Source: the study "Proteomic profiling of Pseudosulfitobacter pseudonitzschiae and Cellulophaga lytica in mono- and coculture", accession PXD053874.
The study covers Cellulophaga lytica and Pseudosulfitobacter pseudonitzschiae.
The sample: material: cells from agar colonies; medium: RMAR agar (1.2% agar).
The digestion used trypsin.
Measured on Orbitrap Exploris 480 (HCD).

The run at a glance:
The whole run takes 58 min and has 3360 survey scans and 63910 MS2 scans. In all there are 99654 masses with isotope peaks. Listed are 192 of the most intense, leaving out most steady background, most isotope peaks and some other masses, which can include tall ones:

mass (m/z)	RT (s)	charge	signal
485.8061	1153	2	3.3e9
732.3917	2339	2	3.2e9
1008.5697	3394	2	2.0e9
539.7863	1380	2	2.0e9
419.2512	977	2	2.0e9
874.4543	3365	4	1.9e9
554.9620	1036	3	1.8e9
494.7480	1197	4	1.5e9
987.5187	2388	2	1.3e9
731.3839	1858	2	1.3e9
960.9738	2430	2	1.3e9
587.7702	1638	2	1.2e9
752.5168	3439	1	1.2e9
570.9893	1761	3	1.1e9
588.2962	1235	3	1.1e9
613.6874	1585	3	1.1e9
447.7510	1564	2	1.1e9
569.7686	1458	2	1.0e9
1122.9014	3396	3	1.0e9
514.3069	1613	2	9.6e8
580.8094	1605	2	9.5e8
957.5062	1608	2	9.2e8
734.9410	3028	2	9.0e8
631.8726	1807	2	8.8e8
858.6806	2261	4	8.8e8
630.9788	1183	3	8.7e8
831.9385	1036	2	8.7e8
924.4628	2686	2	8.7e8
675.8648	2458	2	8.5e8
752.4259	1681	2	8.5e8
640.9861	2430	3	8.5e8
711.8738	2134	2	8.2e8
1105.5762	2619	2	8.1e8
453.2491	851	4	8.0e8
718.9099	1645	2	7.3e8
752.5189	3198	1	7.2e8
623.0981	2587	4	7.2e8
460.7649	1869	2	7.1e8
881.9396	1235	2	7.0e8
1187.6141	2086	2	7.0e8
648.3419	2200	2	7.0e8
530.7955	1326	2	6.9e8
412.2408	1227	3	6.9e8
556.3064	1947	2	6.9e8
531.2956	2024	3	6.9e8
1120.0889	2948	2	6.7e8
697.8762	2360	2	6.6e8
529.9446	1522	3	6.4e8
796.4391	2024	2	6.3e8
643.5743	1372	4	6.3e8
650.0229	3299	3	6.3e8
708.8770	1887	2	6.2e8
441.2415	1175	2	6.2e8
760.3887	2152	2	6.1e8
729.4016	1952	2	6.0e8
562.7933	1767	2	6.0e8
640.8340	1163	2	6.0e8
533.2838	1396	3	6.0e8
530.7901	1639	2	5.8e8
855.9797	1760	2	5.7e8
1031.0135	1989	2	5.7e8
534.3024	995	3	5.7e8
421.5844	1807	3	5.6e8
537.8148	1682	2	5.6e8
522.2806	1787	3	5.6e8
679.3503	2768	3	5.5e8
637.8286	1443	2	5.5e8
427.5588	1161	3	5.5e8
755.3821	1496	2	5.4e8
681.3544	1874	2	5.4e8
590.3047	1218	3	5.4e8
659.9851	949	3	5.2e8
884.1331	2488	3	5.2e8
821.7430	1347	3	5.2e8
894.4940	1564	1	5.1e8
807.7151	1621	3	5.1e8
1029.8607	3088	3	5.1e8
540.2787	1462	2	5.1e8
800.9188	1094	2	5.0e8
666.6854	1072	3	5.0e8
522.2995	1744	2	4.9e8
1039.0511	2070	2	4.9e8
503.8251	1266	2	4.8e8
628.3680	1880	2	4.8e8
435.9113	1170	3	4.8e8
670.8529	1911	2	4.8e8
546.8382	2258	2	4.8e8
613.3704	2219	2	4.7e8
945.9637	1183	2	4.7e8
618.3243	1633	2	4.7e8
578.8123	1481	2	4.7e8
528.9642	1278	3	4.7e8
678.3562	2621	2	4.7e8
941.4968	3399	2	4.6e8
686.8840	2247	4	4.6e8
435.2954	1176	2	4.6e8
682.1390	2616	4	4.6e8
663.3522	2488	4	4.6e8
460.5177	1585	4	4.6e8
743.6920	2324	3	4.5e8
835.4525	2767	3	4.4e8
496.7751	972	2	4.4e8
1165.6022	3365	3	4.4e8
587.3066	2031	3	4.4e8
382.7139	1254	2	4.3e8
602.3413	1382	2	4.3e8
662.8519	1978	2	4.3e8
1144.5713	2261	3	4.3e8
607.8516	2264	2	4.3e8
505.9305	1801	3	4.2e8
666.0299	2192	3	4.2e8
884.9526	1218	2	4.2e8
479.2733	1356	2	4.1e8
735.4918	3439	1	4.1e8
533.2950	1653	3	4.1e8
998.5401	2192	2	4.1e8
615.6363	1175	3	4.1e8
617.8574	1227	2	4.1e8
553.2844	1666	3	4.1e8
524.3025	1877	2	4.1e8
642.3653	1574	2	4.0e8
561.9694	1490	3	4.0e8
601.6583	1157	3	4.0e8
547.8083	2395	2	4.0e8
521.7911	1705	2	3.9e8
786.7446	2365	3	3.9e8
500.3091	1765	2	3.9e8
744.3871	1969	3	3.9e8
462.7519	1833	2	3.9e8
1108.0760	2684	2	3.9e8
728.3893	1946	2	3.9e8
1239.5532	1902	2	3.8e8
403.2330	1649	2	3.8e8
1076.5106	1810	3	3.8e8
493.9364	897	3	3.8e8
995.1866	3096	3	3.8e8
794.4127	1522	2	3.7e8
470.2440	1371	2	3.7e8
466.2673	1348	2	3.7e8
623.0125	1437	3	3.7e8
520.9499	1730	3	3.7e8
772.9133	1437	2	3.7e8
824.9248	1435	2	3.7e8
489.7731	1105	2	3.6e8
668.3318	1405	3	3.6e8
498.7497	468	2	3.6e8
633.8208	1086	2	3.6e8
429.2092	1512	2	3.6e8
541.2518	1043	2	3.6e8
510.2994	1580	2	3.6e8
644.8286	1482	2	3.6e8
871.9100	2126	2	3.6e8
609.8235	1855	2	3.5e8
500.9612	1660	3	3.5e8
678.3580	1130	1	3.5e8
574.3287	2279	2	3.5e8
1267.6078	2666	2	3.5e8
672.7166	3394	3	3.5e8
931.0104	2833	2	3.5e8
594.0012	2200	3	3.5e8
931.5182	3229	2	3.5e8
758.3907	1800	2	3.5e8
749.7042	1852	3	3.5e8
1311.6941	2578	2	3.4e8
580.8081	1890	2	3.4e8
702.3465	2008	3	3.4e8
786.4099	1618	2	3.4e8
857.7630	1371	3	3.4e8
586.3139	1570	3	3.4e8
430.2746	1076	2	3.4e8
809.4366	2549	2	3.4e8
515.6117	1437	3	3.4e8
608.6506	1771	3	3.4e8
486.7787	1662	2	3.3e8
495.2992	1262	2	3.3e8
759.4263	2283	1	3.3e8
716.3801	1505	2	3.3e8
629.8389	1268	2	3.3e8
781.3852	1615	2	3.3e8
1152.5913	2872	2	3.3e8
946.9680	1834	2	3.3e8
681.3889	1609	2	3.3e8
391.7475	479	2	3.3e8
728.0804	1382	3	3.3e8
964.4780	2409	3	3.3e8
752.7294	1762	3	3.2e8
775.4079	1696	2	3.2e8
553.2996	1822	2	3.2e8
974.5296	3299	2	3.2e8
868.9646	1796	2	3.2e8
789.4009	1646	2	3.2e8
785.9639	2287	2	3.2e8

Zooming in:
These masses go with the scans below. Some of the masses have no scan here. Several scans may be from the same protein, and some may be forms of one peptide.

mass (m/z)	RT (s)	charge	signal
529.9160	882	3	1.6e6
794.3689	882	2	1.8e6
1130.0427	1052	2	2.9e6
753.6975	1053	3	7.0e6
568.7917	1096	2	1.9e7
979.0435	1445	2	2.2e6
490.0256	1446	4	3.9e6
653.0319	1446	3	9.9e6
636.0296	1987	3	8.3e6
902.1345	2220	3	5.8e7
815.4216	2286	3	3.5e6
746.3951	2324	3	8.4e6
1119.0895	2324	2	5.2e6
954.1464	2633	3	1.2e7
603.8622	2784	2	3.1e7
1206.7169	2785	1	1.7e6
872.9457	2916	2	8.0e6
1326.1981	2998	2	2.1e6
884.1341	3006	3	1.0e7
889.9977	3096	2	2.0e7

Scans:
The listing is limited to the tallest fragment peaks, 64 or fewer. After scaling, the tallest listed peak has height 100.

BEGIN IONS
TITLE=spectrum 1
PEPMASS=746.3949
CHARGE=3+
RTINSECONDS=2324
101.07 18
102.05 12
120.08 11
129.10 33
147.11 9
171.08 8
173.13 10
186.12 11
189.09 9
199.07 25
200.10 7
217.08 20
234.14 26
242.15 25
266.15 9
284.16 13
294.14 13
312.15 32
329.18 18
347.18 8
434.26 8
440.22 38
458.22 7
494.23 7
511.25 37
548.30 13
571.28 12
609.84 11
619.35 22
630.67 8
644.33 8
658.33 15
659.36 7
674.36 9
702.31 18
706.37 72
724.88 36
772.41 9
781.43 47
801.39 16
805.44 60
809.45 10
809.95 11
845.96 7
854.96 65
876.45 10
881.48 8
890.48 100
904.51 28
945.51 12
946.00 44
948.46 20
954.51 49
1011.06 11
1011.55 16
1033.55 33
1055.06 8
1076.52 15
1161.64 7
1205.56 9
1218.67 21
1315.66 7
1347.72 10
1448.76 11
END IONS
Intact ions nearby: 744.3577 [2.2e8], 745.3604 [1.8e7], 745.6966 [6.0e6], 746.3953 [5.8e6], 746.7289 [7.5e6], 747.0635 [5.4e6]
Peak labels: y1 +K 147.11; y2 +S 234.14; y4 +SI 434.26; y5 +N 548.30; y6 +A 619.35; y7 +S 706.37; y8 +V 805.44; y9 +V 904.51; y10 +E 1033.55; y11 +K 1161.64; y12 +G 1218.67; y12^2 609.84; y13 +E 1347.72; y13^2 674.36; y14 +T 1448.76; y14^2 724.88; y15^2 +L 781.43; y16^2 +F 854.96; y17^2 +A 890.48; y18^2 +Q 954.51; y19^2 +I 1011.06; b2 +ES 217.08; b4 +IQ 458.22; b10 1076.52; y1-18 129.10; y15-18^2 772.41; y16-18^2 845.96; y17-18^2 881.48; y18-18^2 945.51; y18-17^2 946.00; b2-18 199.07; b3-18 312.15; b4-18 440.22; b5-18 511.25; b6-18 658.33; b12-18 1315.66; a1 102.05; a2 189.09; internal GK 186.12; internal QA 200.10; internal IQ 242.15; internal SIQ 329.18; immonium Q 101.07; immonium F 120.08; y19^2 iso1 1011.55
Best hit: ESIQAFLTEGKEVVSANSISK
P(correct): 0.99
From: Nitrogen-fixing NifU domain-containing protein (Celly_1898, F0RCM4)

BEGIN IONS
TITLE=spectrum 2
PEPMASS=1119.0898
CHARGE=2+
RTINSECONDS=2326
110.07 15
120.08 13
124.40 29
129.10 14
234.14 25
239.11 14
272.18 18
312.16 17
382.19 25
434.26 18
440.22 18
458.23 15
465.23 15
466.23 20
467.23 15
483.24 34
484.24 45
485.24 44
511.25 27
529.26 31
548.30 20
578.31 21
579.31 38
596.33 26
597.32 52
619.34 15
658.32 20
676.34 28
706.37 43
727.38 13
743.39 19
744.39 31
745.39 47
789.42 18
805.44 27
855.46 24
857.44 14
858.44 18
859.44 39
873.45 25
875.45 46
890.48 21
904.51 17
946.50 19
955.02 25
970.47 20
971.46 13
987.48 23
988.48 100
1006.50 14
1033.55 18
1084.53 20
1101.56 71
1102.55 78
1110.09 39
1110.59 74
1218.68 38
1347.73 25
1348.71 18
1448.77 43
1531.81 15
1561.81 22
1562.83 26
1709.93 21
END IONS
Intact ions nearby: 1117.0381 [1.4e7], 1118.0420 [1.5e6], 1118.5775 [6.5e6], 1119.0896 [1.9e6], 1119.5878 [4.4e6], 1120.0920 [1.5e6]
Same neutral mass as scan 1, at another charge and at about the same time. The peaks in common include scan 1's y6, y7, y8, y9, y10, y12, y13 and y14.
Peak labels: y2 +SK 234.14; y4 +SI 434.26; y5 +N 548.30; y6 +A 619.34; y7 +S 706.37; y8 +V 805.44; y9 +V 904.51; y10 +E 1033.55; y12 +GK 1218.68; y13 +E 1347.73; y14 +T 1448.77; y15 +L 1561.81; b4 458.23; b5 +A 529.26; b6 +F 676.34; b7 +L 789.42; b8 +T 890.48; b14 1531.81; y1-18 129.10; b3-18 312.16; b4-18 440.22; b5-18 511.25; b6-18 658.32; b8-17 873.45; p-18^2 1110.09; p-17^2 1110.59; immonium F 120.08
Best hit: ESIQAFLTEGKEVVSANSISK
P(correct): 0.99
From: Nitrogen-fixing NifU domain-containing protein (Celly_1898, F0RCM4)

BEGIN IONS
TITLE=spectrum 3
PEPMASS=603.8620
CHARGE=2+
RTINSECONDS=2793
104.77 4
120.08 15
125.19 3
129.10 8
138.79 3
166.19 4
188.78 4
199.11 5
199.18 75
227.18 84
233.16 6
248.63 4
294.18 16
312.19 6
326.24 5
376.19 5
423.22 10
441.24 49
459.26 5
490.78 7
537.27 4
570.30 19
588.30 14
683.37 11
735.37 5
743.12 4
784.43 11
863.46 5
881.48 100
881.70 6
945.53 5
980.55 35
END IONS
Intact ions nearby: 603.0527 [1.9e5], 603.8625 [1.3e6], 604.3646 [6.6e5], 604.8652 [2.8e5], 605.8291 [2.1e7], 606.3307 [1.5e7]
Peak labels: y2 +FK 294.18; y3 +E 423.22; y4 +F 570.30; y5 +I 683.37; y6 +T 784.43; y7 +P 881.48; y7^2 441.24; y8 +V 980.55; y8^2 490.78; b2 +LI 227.18; b3 +V 326.24; y1-18 129.10; y7-18 863.46; a2 199.18; internal PT 199.11; internal PTI 312.19; internal PTIF 459.26; internal IFEF 537.27; internal PTIFE 588.30; internal PTIFEF 735.37; immonium F 120.08
Best hit: LIVPTIFEFK
P(correct): 0.99
From: Nitrogen-fixing NifU domain-containing protein (Celly_1898, F0RCM4)

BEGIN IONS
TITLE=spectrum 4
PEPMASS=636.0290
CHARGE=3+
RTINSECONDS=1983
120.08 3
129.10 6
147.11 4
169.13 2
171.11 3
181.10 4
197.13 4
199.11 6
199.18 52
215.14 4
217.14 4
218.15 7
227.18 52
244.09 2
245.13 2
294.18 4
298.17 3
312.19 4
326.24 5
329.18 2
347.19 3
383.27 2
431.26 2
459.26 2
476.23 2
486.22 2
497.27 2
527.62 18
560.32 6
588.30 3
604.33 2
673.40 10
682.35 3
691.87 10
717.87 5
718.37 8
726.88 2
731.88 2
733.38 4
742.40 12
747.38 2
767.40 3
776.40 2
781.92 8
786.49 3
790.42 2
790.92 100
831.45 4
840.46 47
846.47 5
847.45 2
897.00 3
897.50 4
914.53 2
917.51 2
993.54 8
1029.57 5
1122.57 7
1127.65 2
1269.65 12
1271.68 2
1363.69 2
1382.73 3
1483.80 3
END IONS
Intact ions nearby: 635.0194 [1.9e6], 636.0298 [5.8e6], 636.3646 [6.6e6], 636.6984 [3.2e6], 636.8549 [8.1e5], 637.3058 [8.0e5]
Against scan 3, this peptide measures about 699.36 Da heavier. The peaks in common include scan 3's b2 and b3. Shifted by that mass, divided by the ion's charge: that scan's y2 to 993.54 (y8 here), y3 to 1122.57 (y9 here), y4 to 1269.65 (y10 here), y5 to 1382.73 (y11 here), y7^2 to 790.92 (y13^2 here).
Peak labels: y1 +K 147.11; y2 +A 218.15; y3 +E 347.19; y4 +E 476.23; y5 +K 604.33; y6 +N 718.37; y7 +K 846.47; y8 +F 993.54; y8^2 497.27; y9 +E 1122.57; y10 +F 1269.65; y11 +I 1382.73; y11^2 691.87; y12^2 +T 742.40; y13^2 +P 790.92; y13^3 527.62; y14^2 +V 840.46; y15^2 +I 897.00; b2 +LI 227.18; b3 +V 326.24; y1-18 129.10; y3-18 329.18; y12-18^2 733.38; y13-18^2 781.92; y14-18^2 831.45; a2 199.18; internal VP-28 169.13; internal PT-28 171.11; internal PT-18 181.10; internal VP 197.13; internal PT 199.11; internal TI 215.14; internal PTI-18 294.18; internal VPT 298.17; internal PTI 312.19; internal PTIF 459.26; internal PTIFE 588.30; immonium F 120.08; y15^2 iso1 897.50
Best hit: LIVPTIFEFKNKEEAK
P(correct): 0.99
From: Nitrogen-fixing NifU domain-containing protein (Celly_1898, F0RCM4)

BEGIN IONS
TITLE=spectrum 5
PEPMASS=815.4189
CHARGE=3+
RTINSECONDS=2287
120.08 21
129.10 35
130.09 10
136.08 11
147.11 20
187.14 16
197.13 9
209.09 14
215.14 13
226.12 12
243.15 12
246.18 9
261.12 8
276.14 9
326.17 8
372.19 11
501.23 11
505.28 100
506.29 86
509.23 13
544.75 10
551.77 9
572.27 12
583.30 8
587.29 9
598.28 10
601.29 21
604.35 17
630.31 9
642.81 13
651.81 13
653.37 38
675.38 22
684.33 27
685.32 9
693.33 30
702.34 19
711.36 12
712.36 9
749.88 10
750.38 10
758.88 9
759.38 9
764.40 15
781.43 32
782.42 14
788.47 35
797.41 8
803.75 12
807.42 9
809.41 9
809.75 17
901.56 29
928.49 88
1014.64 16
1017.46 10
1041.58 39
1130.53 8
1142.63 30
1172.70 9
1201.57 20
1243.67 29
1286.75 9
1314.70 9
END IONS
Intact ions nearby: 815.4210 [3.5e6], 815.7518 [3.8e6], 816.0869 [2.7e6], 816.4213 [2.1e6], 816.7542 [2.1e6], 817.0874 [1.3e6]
Peak labels: y1 +K 147.11; y2 +V 246.18; y4 +PY 506.29; y5 +F 653.37; y6 +Q 781.43; y7 +F 928.49; y8 +L 1041.58; y9 +T 1142.63; y10 +T 1243.67; y11 +A 1314.70; b2 +NK 243.15; b3 +E 372.19; b4 +E 501.23; b5 +A 572.27; b9 1017.46; b9^2 509.23; b10 +L 1130.53; b11 +A 1201.57; b11^2 601.29; b12^2 +T 651.81; b13^2 +T 702.34; b14^2 +L 758.88; y1-18 129.10; y1-17 130.09; y6-17 764.40; b2-17 226.12; b12-18^2 642.81; b13-18^2 693.33; b14-18^2 749.88; p-17^3 809.75; internal TL-28 187.14; internal TL-18 197.13; internal TL 215.14; internal PY 261.12; internal FQ 276.14; immonium F 120.08; immonium Y 136.08; b14-18^2 iso1 750.38; b14^2 iso1 759.38
Best hit: NKEEAKDSDLATTLFQFPYVK
P(correct): 0.99
From: Nitrogen-fixing NifU domain-containing protein (Celly_1898, F0RCM4)

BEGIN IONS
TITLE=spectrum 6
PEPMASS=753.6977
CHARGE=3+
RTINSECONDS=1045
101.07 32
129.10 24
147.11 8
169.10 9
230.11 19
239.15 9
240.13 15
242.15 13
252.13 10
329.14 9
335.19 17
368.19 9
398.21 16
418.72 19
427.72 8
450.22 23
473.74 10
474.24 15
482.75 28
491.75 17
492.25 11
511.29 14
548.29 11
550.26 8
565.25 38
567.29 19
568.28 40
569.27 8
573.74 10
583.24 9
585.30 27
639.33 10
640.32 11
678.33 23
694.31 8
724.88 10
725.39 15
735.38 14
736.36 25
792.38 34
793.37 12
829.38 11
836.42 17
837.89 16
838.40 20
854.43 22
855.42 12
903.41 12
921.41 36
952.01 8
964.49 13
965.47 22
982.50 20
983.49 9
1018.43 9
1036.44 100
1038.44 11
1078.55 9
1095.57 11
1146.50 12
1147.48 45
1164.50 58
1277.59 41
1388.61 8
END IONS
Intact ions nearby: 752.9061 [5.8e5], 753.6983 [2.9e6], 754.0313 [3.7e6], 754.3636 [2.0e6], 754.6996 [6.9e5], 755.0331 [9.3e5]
Peak labels: y1 +K 147.11; y3 +TS 335.19; y4 +D 450.22; y5 +D 565.25; y6 +L 678.33; y7 +N 792.38; y8 +E 921.41; y9 +D 1036.44; y10 +Q 1164.50; y11 +L 1277.59; y15^2 837.89; b5 585.30; b8 +PAT 854.43; b8^2 427.72; b9 +Q 982.50; b9^2 491.75; b10 +L 1095.57; b10^2 548.29; y1-18 129.10; y8-18 903.41; y9-18 1018.43; y10-18 1146.50; y10-17 1147.48; y10-18^2 573.74; y12-17 1388.61; y12-18^2 694.31; y15-17^2 829.38; b2-18 239.15; b2-17 240.13; b3-17 368.19; b5-18 567.29; b5-17 568.28; b7-18 735.38; b7-17 736.36; b8-18 836.42; b8-18^2 418.72; b9-18 964.49; b9-17 965.47; b9-18^2 482.75; b10-17 1078.55; a1 101.07; internal AP 169.10; internal TQ 230.11; internal QL 242.15; internal PATQ 398.21; internal PATQL 511.29
Best hit: QKQEAPATQLQDENLDDTSK
P(correct): 0.99
From: Nitrogen-fixing NifU domain-containing protein (Celly_1898, F0RCM4)

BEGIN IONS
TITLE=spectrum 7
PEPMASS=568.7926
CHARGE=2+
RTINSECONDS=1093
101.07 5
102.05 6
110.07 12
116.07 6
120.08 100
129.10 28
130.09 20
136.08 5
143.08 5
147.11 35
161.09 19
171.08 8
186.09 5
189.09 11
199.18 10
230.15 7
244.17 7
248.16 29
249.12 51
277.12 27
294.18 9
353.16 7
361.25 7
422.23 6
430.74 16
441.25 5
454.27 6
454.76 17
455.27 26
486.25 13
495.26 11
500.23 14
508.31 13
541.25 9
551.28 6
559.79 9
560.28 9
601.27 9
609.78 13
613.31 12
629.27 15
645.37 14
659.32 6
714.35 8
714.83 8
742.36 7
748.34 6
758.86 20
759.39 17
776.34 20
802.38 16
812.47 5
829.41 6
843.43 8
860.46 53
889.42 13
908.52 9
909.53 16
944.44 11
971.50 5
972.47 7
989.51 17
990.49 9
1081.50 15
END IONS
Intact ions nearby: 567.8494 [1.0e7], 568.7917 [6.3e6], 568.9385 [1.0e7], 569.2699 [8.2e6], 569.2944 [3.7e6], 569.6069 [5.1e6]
Peak labels: y1 +K 147.11; y2 +T 248.16; y3 +I 361.25; y4 +F 508.31; y5 +H 645.37; y7 +TN 860.46; y7^2 430.74; y8 +E 989.51; y8^2 495.26; b2 +FE 277.12; b5 +TNH 629.27; b6 +F 776.34; b7 +I 889.42; y1-18 129.10; y1-17 130.09; y2-18 230.15; y7-17 843.43; y7-17^2 422.23; y8-18 971.50; y8-18^2 486.25; a2 249.12; a5 601.27; a6 748.34; p-18^2 559.79; p-17^2 560.28; internal TNH 353.16; internal TNHF 500.23; immonium E 102.05; immonium H 110.07; immonium F 120.08
Best hit: FETNHFITK
P(correct): 0.99
From: Nitrogen-fixing NifU domain-containing protein (Celly_1898, F0RCM4)
Further peaks fit a co-eluting peptide: TSAQVHHDTASEFFK (3+, m/z 568.94): b2 189.09; y2 294.18; y3 441.25; y7 829.41; y8 944.44; y9 1081.50

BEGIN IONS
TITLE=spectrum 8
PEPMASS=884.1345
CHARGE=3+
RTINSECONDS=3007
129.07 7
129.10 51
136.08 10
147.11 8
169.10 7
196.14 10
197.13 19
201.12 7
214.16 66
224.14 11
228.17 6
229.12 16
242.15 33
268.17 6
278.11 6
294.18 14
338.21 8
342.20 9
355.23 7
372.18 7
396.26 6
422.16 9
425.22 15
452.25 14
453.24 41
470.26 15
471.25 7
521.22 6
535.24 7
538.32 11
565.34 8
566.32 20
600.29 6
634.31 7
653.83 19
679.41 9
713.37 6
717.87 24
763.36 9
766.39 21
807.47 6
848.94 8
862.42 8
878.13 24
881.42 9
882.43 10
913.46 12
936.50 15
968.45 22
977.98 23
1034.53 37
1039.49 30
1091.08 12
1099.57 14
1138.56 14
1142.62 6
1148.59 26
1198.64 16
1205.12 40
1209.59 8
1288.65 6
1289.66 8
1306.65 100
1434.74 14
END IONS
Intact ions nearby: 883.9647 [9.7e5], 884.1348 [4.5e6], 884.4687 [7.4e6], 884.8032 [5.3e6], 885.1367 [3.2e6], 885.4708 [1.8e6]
Peak labels: y1 +K 147.11; y2 +F 294.18; y3 +M 425.22; y7 766.39; y8 +D 881.42; y9 +S 968.45; y10 +A 1039.49; y11 +V 1138.56; y12 +A 1209.59; y13 +P 1306.65; y13^2 653.83; y14 +K 1434.74; y14^2 717.87; y16^2 +YV 848.94; y17^2 +E 913.46; y18^2 +E 977.98; y19^2 +L 1034.53; y20^2 +I 1091.08; y21^2 +D 1148.59; y22^2 +I 1205.12; b2 +QI 242.15; b3 +I 355.23; b4 +D 470.26; y1-18 129.10; y13-18 1288.65; b2-18 224.14; b3-17 338.21; b4-18 452.25; b4-17 453.24; b5-18 565.34; b5-17 566.32; b6-17 679.41; b7-18 807.47; b8-18 936.50; b9-18 1099.57; b10-18 1198.64; a2 214.16; p-18^3 878.13; internal PA 169.10; internal ID-28 201.12; internal VK 228.17; internal ID 229.12; internal PAV 268.17; internal IID 342.20; internal LEE 372.18; internal VKPA 396.26; internal EEY 422.16; internal EEYV 521.22; internal LEEY 535.24; immonium Y 136.08; y8 iso1 882.43; y13-18 iso1 1289.66
Best hit: QIIDILEEYVKPAVASDGGNIMFK
P(correct): 0.99
From: Nitrogen-fixing NifU domain-containing protein (Celly_1898, F0RCM4)

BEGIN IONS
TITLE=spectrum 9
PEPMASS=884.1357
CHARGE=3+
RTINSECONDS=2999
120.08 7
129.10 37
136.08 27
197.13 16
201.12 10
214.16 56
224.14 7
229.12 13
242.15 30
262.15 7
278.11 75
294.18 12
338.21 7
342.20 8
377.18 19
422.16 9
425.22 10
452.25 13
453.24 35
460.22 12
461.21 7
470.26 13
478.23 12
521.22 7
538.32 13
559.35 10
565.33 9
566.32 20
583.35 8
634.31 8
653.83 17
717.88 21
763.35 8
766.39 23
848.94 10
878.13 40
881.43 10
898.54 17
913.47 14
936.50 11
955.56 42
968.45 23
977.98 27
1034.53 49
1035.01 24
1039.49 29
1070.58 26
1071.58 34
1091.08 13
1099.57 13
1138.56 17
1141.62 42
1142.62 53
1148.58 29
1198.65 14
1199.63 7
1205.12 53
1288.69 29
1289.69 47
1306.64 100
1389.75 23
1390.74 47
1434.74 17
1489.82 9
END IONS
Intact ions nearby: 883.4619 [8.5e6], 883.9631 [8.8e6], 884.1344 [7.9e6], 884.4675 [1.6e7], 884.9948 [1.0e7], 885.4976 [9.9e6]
Same precursor as scan 8 and at about the same time. Shared peaks include that scan's y14^2, y16^2, y17^2, y18^2, y19^2, y20^2, y21^2 and y22^2.
Peak labels: y2 +FK 294.18; y3 +M 425.22; y7 766.39; y8 +D 881.43; y9 +S 968.45; y10 +A 1039.49; y11 +V 1138.56; y13 +PA 1306.64; y13^2 653.83; y14 +K 1434.74; y14^2 717.88; y16^2 +YV 848.94; y17^2 +E 913.47; y18^2 +E 977.98; y19^2 +L 1034.53; y20^2 +I 1091.08; y21^2 +D 1148.58; y22^2 +I 1205.12; b2 +QI 242.15; b4 +ID 470.26; b5 +I 583.35; y1-18 129.10; b2-18 224.14; b3-17 338.21; b4-18 452.25; b4-17 453.24; b5-18 565.33; b5-17 566.32; b8-18 936.50; b9-18 1099.57; b10-18 1198.65; b10-17 1199.63; a2 214.16; p-18^3 878.13; internal ID-28 201.12; internal ID 229.12; internal IID 342.20; internal EEY 422.16; internal EEYV 521.22; immonium F 120.08; immonium Y 136.08
Best hit: QIIDILEEYVKPAVASDGGNIMFK
P(correct): 0.99
From: Nitrogen-fixing NifU domain-containing protein (Celly_1898, F0RCM4)
Further peaks fit a co-eluting peptide: YNVTFADGPLEALLSR (2+, m/z 883.46): y2 262.15; b2 278.11; b3 377.18; b4 478.23; y5 559.35; y8 898.54; y9 955.56; y10 1070.58; y11 1141.62; y12 1288.69

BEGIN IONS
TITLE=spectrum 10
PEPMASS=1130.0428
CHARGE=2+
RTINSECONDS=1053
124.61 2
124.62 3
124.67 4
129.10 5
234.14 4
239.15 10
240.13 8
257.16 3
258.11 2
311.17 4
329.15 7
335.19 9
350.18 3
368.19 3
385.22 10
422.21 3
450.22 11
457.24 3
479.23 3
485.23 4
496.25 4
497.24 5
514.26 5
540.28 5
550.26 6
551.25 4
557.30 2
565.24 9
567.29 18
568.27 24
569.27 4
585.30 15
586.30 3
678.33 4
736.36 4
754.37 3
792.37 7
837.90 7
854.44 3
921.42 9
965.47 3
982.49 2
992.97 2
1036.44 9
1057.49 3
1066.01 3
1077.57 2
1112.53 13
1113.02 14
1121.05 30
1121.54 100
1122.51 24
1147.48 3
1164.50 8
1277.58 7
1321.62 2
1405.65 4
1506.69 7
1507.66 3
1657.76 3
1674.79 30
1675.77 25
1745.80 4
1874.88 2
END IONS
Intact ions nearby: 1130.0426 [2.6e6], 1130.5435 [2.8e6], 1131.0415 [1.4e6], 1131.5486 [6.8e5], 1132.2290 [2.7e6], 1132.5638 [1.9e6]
The same neutral mass as scan 6, in a different charge state and at about the same time. Recurring here: scan 6's y5, y6, y7, y8, y9, y10, y11 and y15^2.
Peak labels: y2 +SK 234.14; y3 +T 335.19; y4 +D 450.22; y5 +D 565.24; y6 +L 678.33; y7 +N 792.37; y8 +E 921.42; y9 +D 1036.44; y10 +Q 1164.50; y11 +L 1277.58; y12 +Q 1405.65; y13 +T 1506.69; y15 +PA 1674.79; y15^2 837.90; y16 +A 1745.80; y17 +E 1874.88; y19^2 +KQ 1066.01; b2 +QK 257.16; b3 +Q 385.22; b4 +E 514.26; b5 +A 585.30; b8 +PAT 854.44; b9 +Q 982.49; y1-18 129.10; y10-17 1147.48; y15-17 1657.76; y18-18^2 992.97; y19-17^2 1057.49; b2-18 239.15; b2-17 240.13; b3-17 368.19; b4-18 496.25; b4-17 497.24; b5-18 567.29; b5-17 568.27; b7-17 736.36; b9-17 965.47; b10-18 1077.57; b12-17 1321.62; a5 557.30; p-18^2 1121.05; p-17^2 1121.54; internal QE 258.11; internal QEA 329.15; internal KQEA 457.24; internal QLQD 485.23
Best hit: QKQEAPATQLQDENLDDTSK
P(correct): 0.99
From: Nitrogen-fixing NifU domain-containing protein (Celly_1898, F0RCM4)

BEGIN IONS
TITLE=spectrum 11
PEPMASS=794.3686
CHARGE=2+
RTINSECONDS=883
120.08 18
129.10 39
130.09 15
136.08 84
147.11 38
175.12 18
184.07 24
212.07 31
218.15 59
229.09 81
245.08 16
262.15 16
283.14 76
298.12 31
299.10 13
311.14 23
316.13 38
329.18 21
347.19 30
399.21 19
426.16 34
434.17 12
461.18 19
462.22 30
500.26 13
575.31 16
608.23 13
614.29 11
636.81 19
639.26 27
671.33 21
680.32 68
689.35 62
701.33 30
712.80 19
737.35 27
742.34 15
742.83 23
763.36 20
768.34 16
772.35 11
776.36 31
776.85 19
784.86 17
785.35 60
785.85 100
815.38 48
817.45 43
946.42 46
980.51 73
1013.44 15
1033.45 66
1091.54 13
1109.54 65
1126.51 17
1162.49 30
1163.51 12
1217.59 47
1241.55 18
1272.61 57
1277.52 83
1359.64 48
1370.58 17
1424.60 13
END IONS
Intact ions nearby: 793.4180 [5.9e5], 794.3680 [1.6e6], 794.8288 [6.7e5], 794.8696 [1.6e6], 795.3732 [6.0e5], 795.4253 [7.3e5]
Peak labels: y1 +K 147.11; y2 +A 218.15; y3 +E 347.19; y4 +D 462.22; y5 +I 575.31; y6 +N 689.35; y7 +K 817.45; y8 +Y 980.51; y9 +E 1109.54; y10 +Y 1272.61; y10^2 636.81; y11 +S 1359.64; y11^2 680.32; y12^2 +N 737.35; b2 +NN 229.09; b3 +S 316.13; b5 +YE 608.23; b8 +YKN 1013.44; b9 +I 1126.51; b10 +D 1241.55; b11 +E 1370.58; y1-18 129.10; y1-17 130.09; y3-18 329.18; y6-18 671.33; y9-18 1091.54; b2-17 212.07; b3-18 298.12; b3-17 299.10; b4-18 461.18; b12-17 1424.60; b12-17^2 712.80; p-18^2 785.35; p-17^2 785.85; internal DE 245.08; immonium Y 136.08
Best hit: NNSYEYKNIDEAK
P(correct): 0.99
From: Nitrogen-fixing NifU domain-containing protein (Celly_1898, F0RCM4)
Further peaks fit a co-eluting peptide: YFDESMNSNTHSR (2+, m/z 794.33): y1 175.12; y2 262.15; b2 311.14; b3 426.16; y4 500.26; y6 701.33; y7 815.38; y8 946.42; y9 1033.45; y10 1162.49; y11 1277.52

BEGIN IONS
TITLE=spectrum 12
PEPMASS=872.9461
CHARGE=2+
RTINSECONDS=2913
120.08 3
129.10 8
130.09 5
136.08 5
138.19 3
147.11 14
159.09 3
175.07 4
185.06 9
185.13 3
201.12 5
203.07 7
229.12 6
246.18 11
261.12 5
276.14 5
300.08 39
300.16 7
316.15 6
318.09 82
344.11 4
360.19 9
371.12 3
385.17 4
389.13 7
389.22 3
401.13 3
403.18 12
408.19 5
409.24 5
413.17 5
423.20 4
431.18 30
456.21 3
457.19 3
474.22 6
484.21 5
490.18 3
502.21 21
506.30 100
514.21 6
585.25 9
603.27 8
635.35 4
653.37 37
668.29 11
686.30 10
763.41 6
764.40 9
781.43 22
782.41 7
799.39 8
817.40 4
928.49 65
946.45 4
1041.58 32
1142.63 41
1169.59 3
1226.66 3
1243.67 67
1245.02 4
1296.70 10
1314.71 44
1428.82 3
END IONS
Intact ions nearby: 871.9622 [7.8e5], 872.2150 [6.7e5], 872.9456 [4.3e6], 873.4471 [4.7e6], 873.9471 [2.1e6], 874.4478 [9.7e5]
Against scan 5, this peptide measures about 699.36 Da lighter. Shared peaks include scan 5's y4, y5, y6, y7, y8, y9, y10 and y11. Moved by the same mass: scan 5's b9 to 318.09 (b3 here), b10 to 431.18 (b4 here), b11 to 502.21 (b5 here).
Peak labels: y1 +K 147.11; y2 +V 246.18; y3 +Y 409.24; y4 +P 506.30; y5 +F 653.37; y6 +Q 781.43; y7 +F 928.49; y8 +L 1041.58; y9 +T 1142.63; y10 +T 1243.67; y11 +A 1314.71; b2 +DS 203.07; b3 +D 318.09; b4 +L 431.18; b5 +A 502.21; b6 +T 603.27; b8 +TL 817.40; y1-18 129.10; y1-17 130.09; y6-17 764.40; y10-17 1226.66; y11-18 1296.70; b2-18 185.06; b3-18 300.08; b4-18 413.17; b5-18 484.21; b6-18 585.25; b7-18 686.30; b8-18 799.39; b9-18 946.45; a2 175.07; a4 403.18; a5 474.22; internal LA 185.13; internal DL-28 201.12; internal DL 229.12; internal PY 261.12; internal FQ 276.14; internal DLA 300.16; internal SDL 316.15; internal PYV 360.19; internal LFQ 389.22; internal FPY 408.19; internal FQF 423.20; immonium F 120.08; immonium Y 136.08
Best hit: DSDLATTLFQFPYVK
P(correct): 0.99
From: Nitrogen-fixing NifU domain-containing protein (Celly_1898, F0RCM4)

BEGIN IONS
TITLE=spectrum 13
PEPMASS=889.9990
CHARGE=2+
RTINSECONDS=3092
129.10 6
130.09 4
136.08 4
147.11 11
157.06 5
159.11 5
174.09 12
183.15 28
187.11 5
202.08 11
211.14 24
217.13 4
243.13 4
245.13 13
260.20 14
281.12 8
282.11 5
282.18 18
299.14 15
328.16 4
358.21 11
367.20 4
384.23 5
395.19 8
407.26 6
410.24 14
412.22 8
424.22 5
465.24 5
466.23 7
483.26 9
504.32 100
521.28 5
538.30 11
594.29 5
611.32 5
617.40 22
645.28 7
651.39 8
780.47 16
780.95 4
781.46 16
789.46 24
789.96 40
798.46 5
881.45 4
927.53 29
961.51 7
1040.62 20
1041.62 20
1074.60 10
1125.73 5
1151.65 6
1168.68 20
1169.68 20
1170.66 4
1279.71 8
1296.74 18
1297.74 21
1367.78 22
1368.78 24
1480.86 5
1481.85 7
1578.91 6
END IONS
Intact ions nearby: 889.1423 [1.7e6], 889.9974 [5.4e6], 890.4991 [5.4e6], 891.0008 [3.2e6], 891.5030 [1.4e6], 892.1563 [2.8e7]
Peak labels: y1 +K 147.11; y2 +I 260.20; y3 +F 407.26; y4 +P 504.32; y5 +L 617.40; y6 +Y 780.47; y7 +F 927.53; y8 +L 1040.62; y9 +Q 1168.68; y10 +Q 1296.74; y11 +A 1367.78; y12 +L 1480.86; y13^2 +P 789.46; b2 +NS 202.08; b3 +P 299.14; b4 +L 412.22; b5 +A 483.26; b6 +Q 611.32; y1-18 129.10; y1-17 130.09; y9-17 1151.65; y10-17 1279.71; b3-18 281.12; b3-17 282.11; b4-17 395.19; b5-18 465.24; b5-17 466.23; b6-17 594.29; a2 174.09; a4 384.23; internal PL-28 183.15; internal PL 211.14; internal PF-28 217.13; internal PF 245.13; internal PLA 282.18; internal AQQ 328.16; internal LPF 358.21; internal PLAQ 410.24; internal LFY 424.22; internal FYLP 521.28; internal PLAQQ 538.30; internal PLAQQL 651.39; immonium Y 136.08; y13^2 iso1 789.96; y8 iso1 1041.62; y9 iso1 1169.68; y10 iso1 1297.74; y11 iso1 1368.78; y12 iso1 1481.85
Best hit: NSPLAQQLFYLPFIK
P(correct): 0.99
From: Nitrogen-fixing NifU domain-containing protein (Celly_1898, F0RCM4)

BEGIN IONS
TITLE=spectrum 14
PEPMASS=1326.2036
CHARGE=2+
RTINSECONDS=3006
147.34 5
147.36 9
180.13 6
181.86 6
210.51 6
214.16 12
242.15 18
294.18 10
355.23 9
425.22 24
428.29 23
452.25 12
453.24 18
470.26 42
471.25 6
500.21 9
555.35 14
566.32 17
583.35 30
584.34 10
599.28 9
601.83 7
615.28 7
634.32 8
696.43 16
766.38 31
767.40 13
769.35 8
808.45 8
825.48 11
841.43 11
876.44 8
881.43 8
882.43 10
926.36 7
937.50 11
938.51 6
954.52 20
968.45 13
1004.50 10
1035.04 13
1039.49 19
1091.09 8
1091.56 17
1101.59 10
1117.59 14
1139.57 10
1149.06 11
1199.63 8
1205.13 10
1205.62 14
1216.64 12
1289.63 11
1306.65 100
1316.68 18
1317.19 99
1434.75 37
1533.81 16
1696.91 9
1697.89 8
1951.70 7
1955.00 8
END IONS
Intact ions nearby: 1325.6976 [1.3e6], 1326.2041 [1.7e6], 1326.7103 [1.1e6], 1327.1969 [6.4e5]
Peak labels: y2 +FK 294.18; y3 +M 425.22; y7 766.38; y8 +D 881.43; y9 +S 968.45; y10 +A 1039.49; y13 +PAV 1306.65; y14 +K 1434.75; y15 +V 1533.81; y15^2 767.40; y16 +Y 1696.91; y18 +EE 1955.00; y20^2 +IL 1091.09; y22^2 +ID 1205.13; b2 +QI 242.15; b3 +I 355.23; b4 +D 470.26; b5 +I 583.35; b6 +L 696.43; b7 +E 825.48; b8 +E 954.52; b9 +Y 1117.59; b10 +V 1216.64; y13-17 1289.63; y21-18^2 1139.57; b4-18 452.25; b4-17 453.24; b5-17 566.32; b7-17 808.45; b8-17 937.50; b10-17 1199.63; a2 214.16; a5 555.35; p-18^2 1316.68; p-17^2 1317.19; y8 iso1 882.43
Best hit: QIIDILEEYVKPAVASDGGNIMFK at M+1
P(correct): 0.99
From: Nitrogen-fixing NifU domain-containing protein (Celly_1898, F0RCM4)

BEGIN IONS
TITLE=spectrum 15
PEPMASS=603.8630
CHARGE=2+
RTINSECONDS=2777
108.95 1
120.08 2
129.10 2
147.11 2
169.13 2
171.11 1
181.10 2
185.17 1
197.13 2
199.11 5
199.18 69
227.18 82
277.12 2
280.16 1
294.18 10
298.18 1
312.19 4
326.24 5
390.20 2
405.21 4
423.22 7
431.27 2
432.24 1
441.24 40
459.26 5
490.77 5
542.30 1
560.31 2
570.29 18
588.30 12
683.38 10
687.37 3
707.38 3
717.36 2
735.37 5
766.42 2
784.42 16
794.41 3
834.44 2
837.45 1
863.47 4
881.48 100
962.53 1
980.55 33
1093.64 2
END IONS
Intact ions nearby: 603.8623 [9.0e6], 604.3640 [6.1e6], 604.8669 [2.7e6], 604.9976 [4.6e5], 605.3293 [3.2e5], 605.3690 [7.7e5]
Same precursor as scan 3 and at about the same time. The peaks in common include that scan's y3, y4, y5, y6, y7, y7^2, y8 and y8^2.
Peak labels: y1 +K 147.11; y2 +F 294.18; y3 +E 423.22; y4 +F 570.29; y5 +I 683.38; y6 +T 784.42; y7 +P 881.48; y7^2 441.24; y8 +V 980.55; y8^2 490.77; y9 +I 1093.64; b2 +LI 227.18; b3 +V 326.24; y1-18 129.10; y3-18 405.21; y6-18 766.42; y7-18 863.47; y7-18^2 432.24; y8-18 962.53; a2 199.18; internal VP-28 169.13; internal PT-28 171.11; internal PT-18 181.10; internal VP 197.13; internal PT 199.11; internal FE 277.12; internal VPT-18 280.16; internal VPT 298.18; internal PTI 312.19; internal IFE 390.20; internal PTIF 459.26; internal PTIFE 588.30; internal PTIFEF 735.37; immonium F 120.08
Best hit: LIVPTIFEFK
P(correct): 0.99
From: Nitrogen-fixing NifU domain-containing protein (Celly_1898, F0RCM4)

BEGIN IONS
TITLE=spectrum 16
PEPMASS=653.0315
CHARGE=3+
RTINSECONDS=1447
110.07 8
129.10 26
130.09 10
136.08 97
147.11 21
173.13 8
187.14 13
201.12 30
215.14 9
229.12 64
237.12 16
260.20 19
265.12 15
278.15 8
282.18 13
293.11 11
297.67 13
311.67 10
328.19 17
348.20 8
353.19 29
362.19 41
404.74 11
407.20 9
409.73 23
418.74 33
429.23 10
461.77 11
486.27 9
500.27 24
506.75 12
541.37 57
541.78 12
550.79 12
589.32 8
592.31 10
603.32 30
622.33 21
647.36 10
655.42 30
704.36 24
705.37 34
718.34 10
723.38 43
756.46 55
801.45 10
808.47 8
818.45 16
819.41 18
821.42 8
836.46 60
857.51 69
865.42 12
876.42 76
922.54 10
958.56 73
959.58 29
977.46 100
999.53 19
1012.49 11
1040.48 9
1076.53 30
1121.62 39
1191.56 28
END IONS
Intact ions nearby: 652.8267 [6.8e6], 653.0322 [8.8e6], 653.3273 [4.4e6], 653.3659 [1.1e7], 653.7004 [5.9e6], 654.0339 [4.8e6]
Peak labels: y1 +K 147.11; y2 +L 260.20; y3^2 +I 187.14; y5 +PA 541.37; y6 +N 655.42; y7 +T 756.46; y8 +T 857.51; y9 +T 958.56; y10 +Y 1121.62; b5 622.33; b5^2 311.67; b6 +T 723.38; b6^2 362.19; b7 +I 836.46; b7^2 418.74; b8 +Y 999.53; b8^2 500.27; b9^2 +T 550.79; y1-18 129.10; y1-17 130.09; b6-18 705.37; b6-18^2 353.19; b7-18 818.45; b7-18^2 409.73; b9-18^2 541.78; b10-18^2 592.31; a7 808.47; p-17^3 647.36; internal IT 215.14; internal YT-28 237.12; internal YT 265.12; internal PAI 282.18; immonium H 110.07; immonium Y 136.08
Best hit: KEHNITIYTTTNPAILK
P(correct): 0.99
From: Nitrogen-fixing NifU domain-containing protein (Celly_1898, F0RCM4)

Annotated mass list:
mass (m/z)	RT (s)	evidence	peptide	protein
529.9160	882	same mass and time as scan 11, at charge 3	NNSYEYKNIDEAK	Nitrogen-fixing NifU domain-containing protein (F0RCM4)
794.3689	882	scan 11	NNSYEYKNIDEAK	Nitrogen-fixing NifU domain-containing protein (F0RCM4)
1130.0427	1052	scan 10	QKQEAPATQLQDENLDDTSK	Nitrogen-fixing NifU domain-containing protein (F0RCM4)
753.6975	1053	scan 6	QKQEAPATQLQDENLDDTSK	Nitrogen-fixing NifU domain-containing protein (F0RCM4)
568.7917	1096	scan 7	FETNHFITK	Nitrogen-fixing NifU domain-containing protein (F0RCM4)
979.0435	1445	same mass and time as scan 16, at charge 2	KEHNITIYTTTNPAILK	Nitrogen-fixing NifU domain-containing protein (F0RCM4)
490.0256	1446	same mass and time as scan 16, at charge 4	KEHNITIYTTTNPAILK	Nitrogen-fixing NifU domain-containing protein (F0RCM4)
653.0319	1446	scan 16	KEHNITIYTTTNPAILK	Nitrogen-fixing NifU domain-containing protein (F0RCM4)
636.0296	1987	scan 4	LIVPTIFEFKNKEEAK	Nitrogen-fixing NifU domain-containing protein (F0RCM4)
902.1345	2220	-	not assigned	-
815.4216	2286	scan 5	NKEEAKDSDLATTLFQFPYVK	Nitrogen-fixing NifU domain-containing protein (F0RCM4)
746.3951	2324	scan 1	ESIQAFLTEGKEVVSANSISK	Nitrogen-fixing NifU domain-containing protein (F0RCM4)
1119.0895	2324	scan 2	ESIQAFLTEGKEVVSANSISK	Nitrogen-fixing NifU domain-containing protein (F0RCM4)
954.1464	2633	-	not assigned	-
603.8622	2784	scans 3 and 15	LIVPTIFEFK	Nitrogen-fixing NifU domain-containing protein (F0RCM4)
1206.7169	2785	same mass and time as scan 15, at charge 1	LIVPTIFEFK	Nitrogen-fixing NifU domain-containing protein (F0RCM4)
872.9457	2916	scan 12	DSDLATTLFQFPYVK	Nitrogen-fixing NifU domain-containing protein (F0RCM4)
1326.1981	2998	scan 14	QIIDILEEYVKPAVASDGGNIMFK at M+1	Nitrogen-fixing NifU domain-containing protein (F0RCM4)
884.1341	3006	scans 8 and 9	QIIDILEEYVKPAVASDGGNIMFK	Nitrogen-fixing NifU domain-containing protein (F0RCM4)
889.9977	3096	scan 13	NSPLAQQLFYLPFIK	Nitrogen-fixing NifU domain-containing protein (F0RCM4)

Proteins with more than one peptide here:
- Scans 1, 2, 3, 4, 5, 6, 7, 8, 9, 10, 11, 12, 13, 14, 15 and 16: 11 peptides of Nitrogen-fixing NifU domain-containing protein (Celly_1898, F0RCM4). These scans cover residues 2-55, 127-157 and 185-249 of its 300 residues.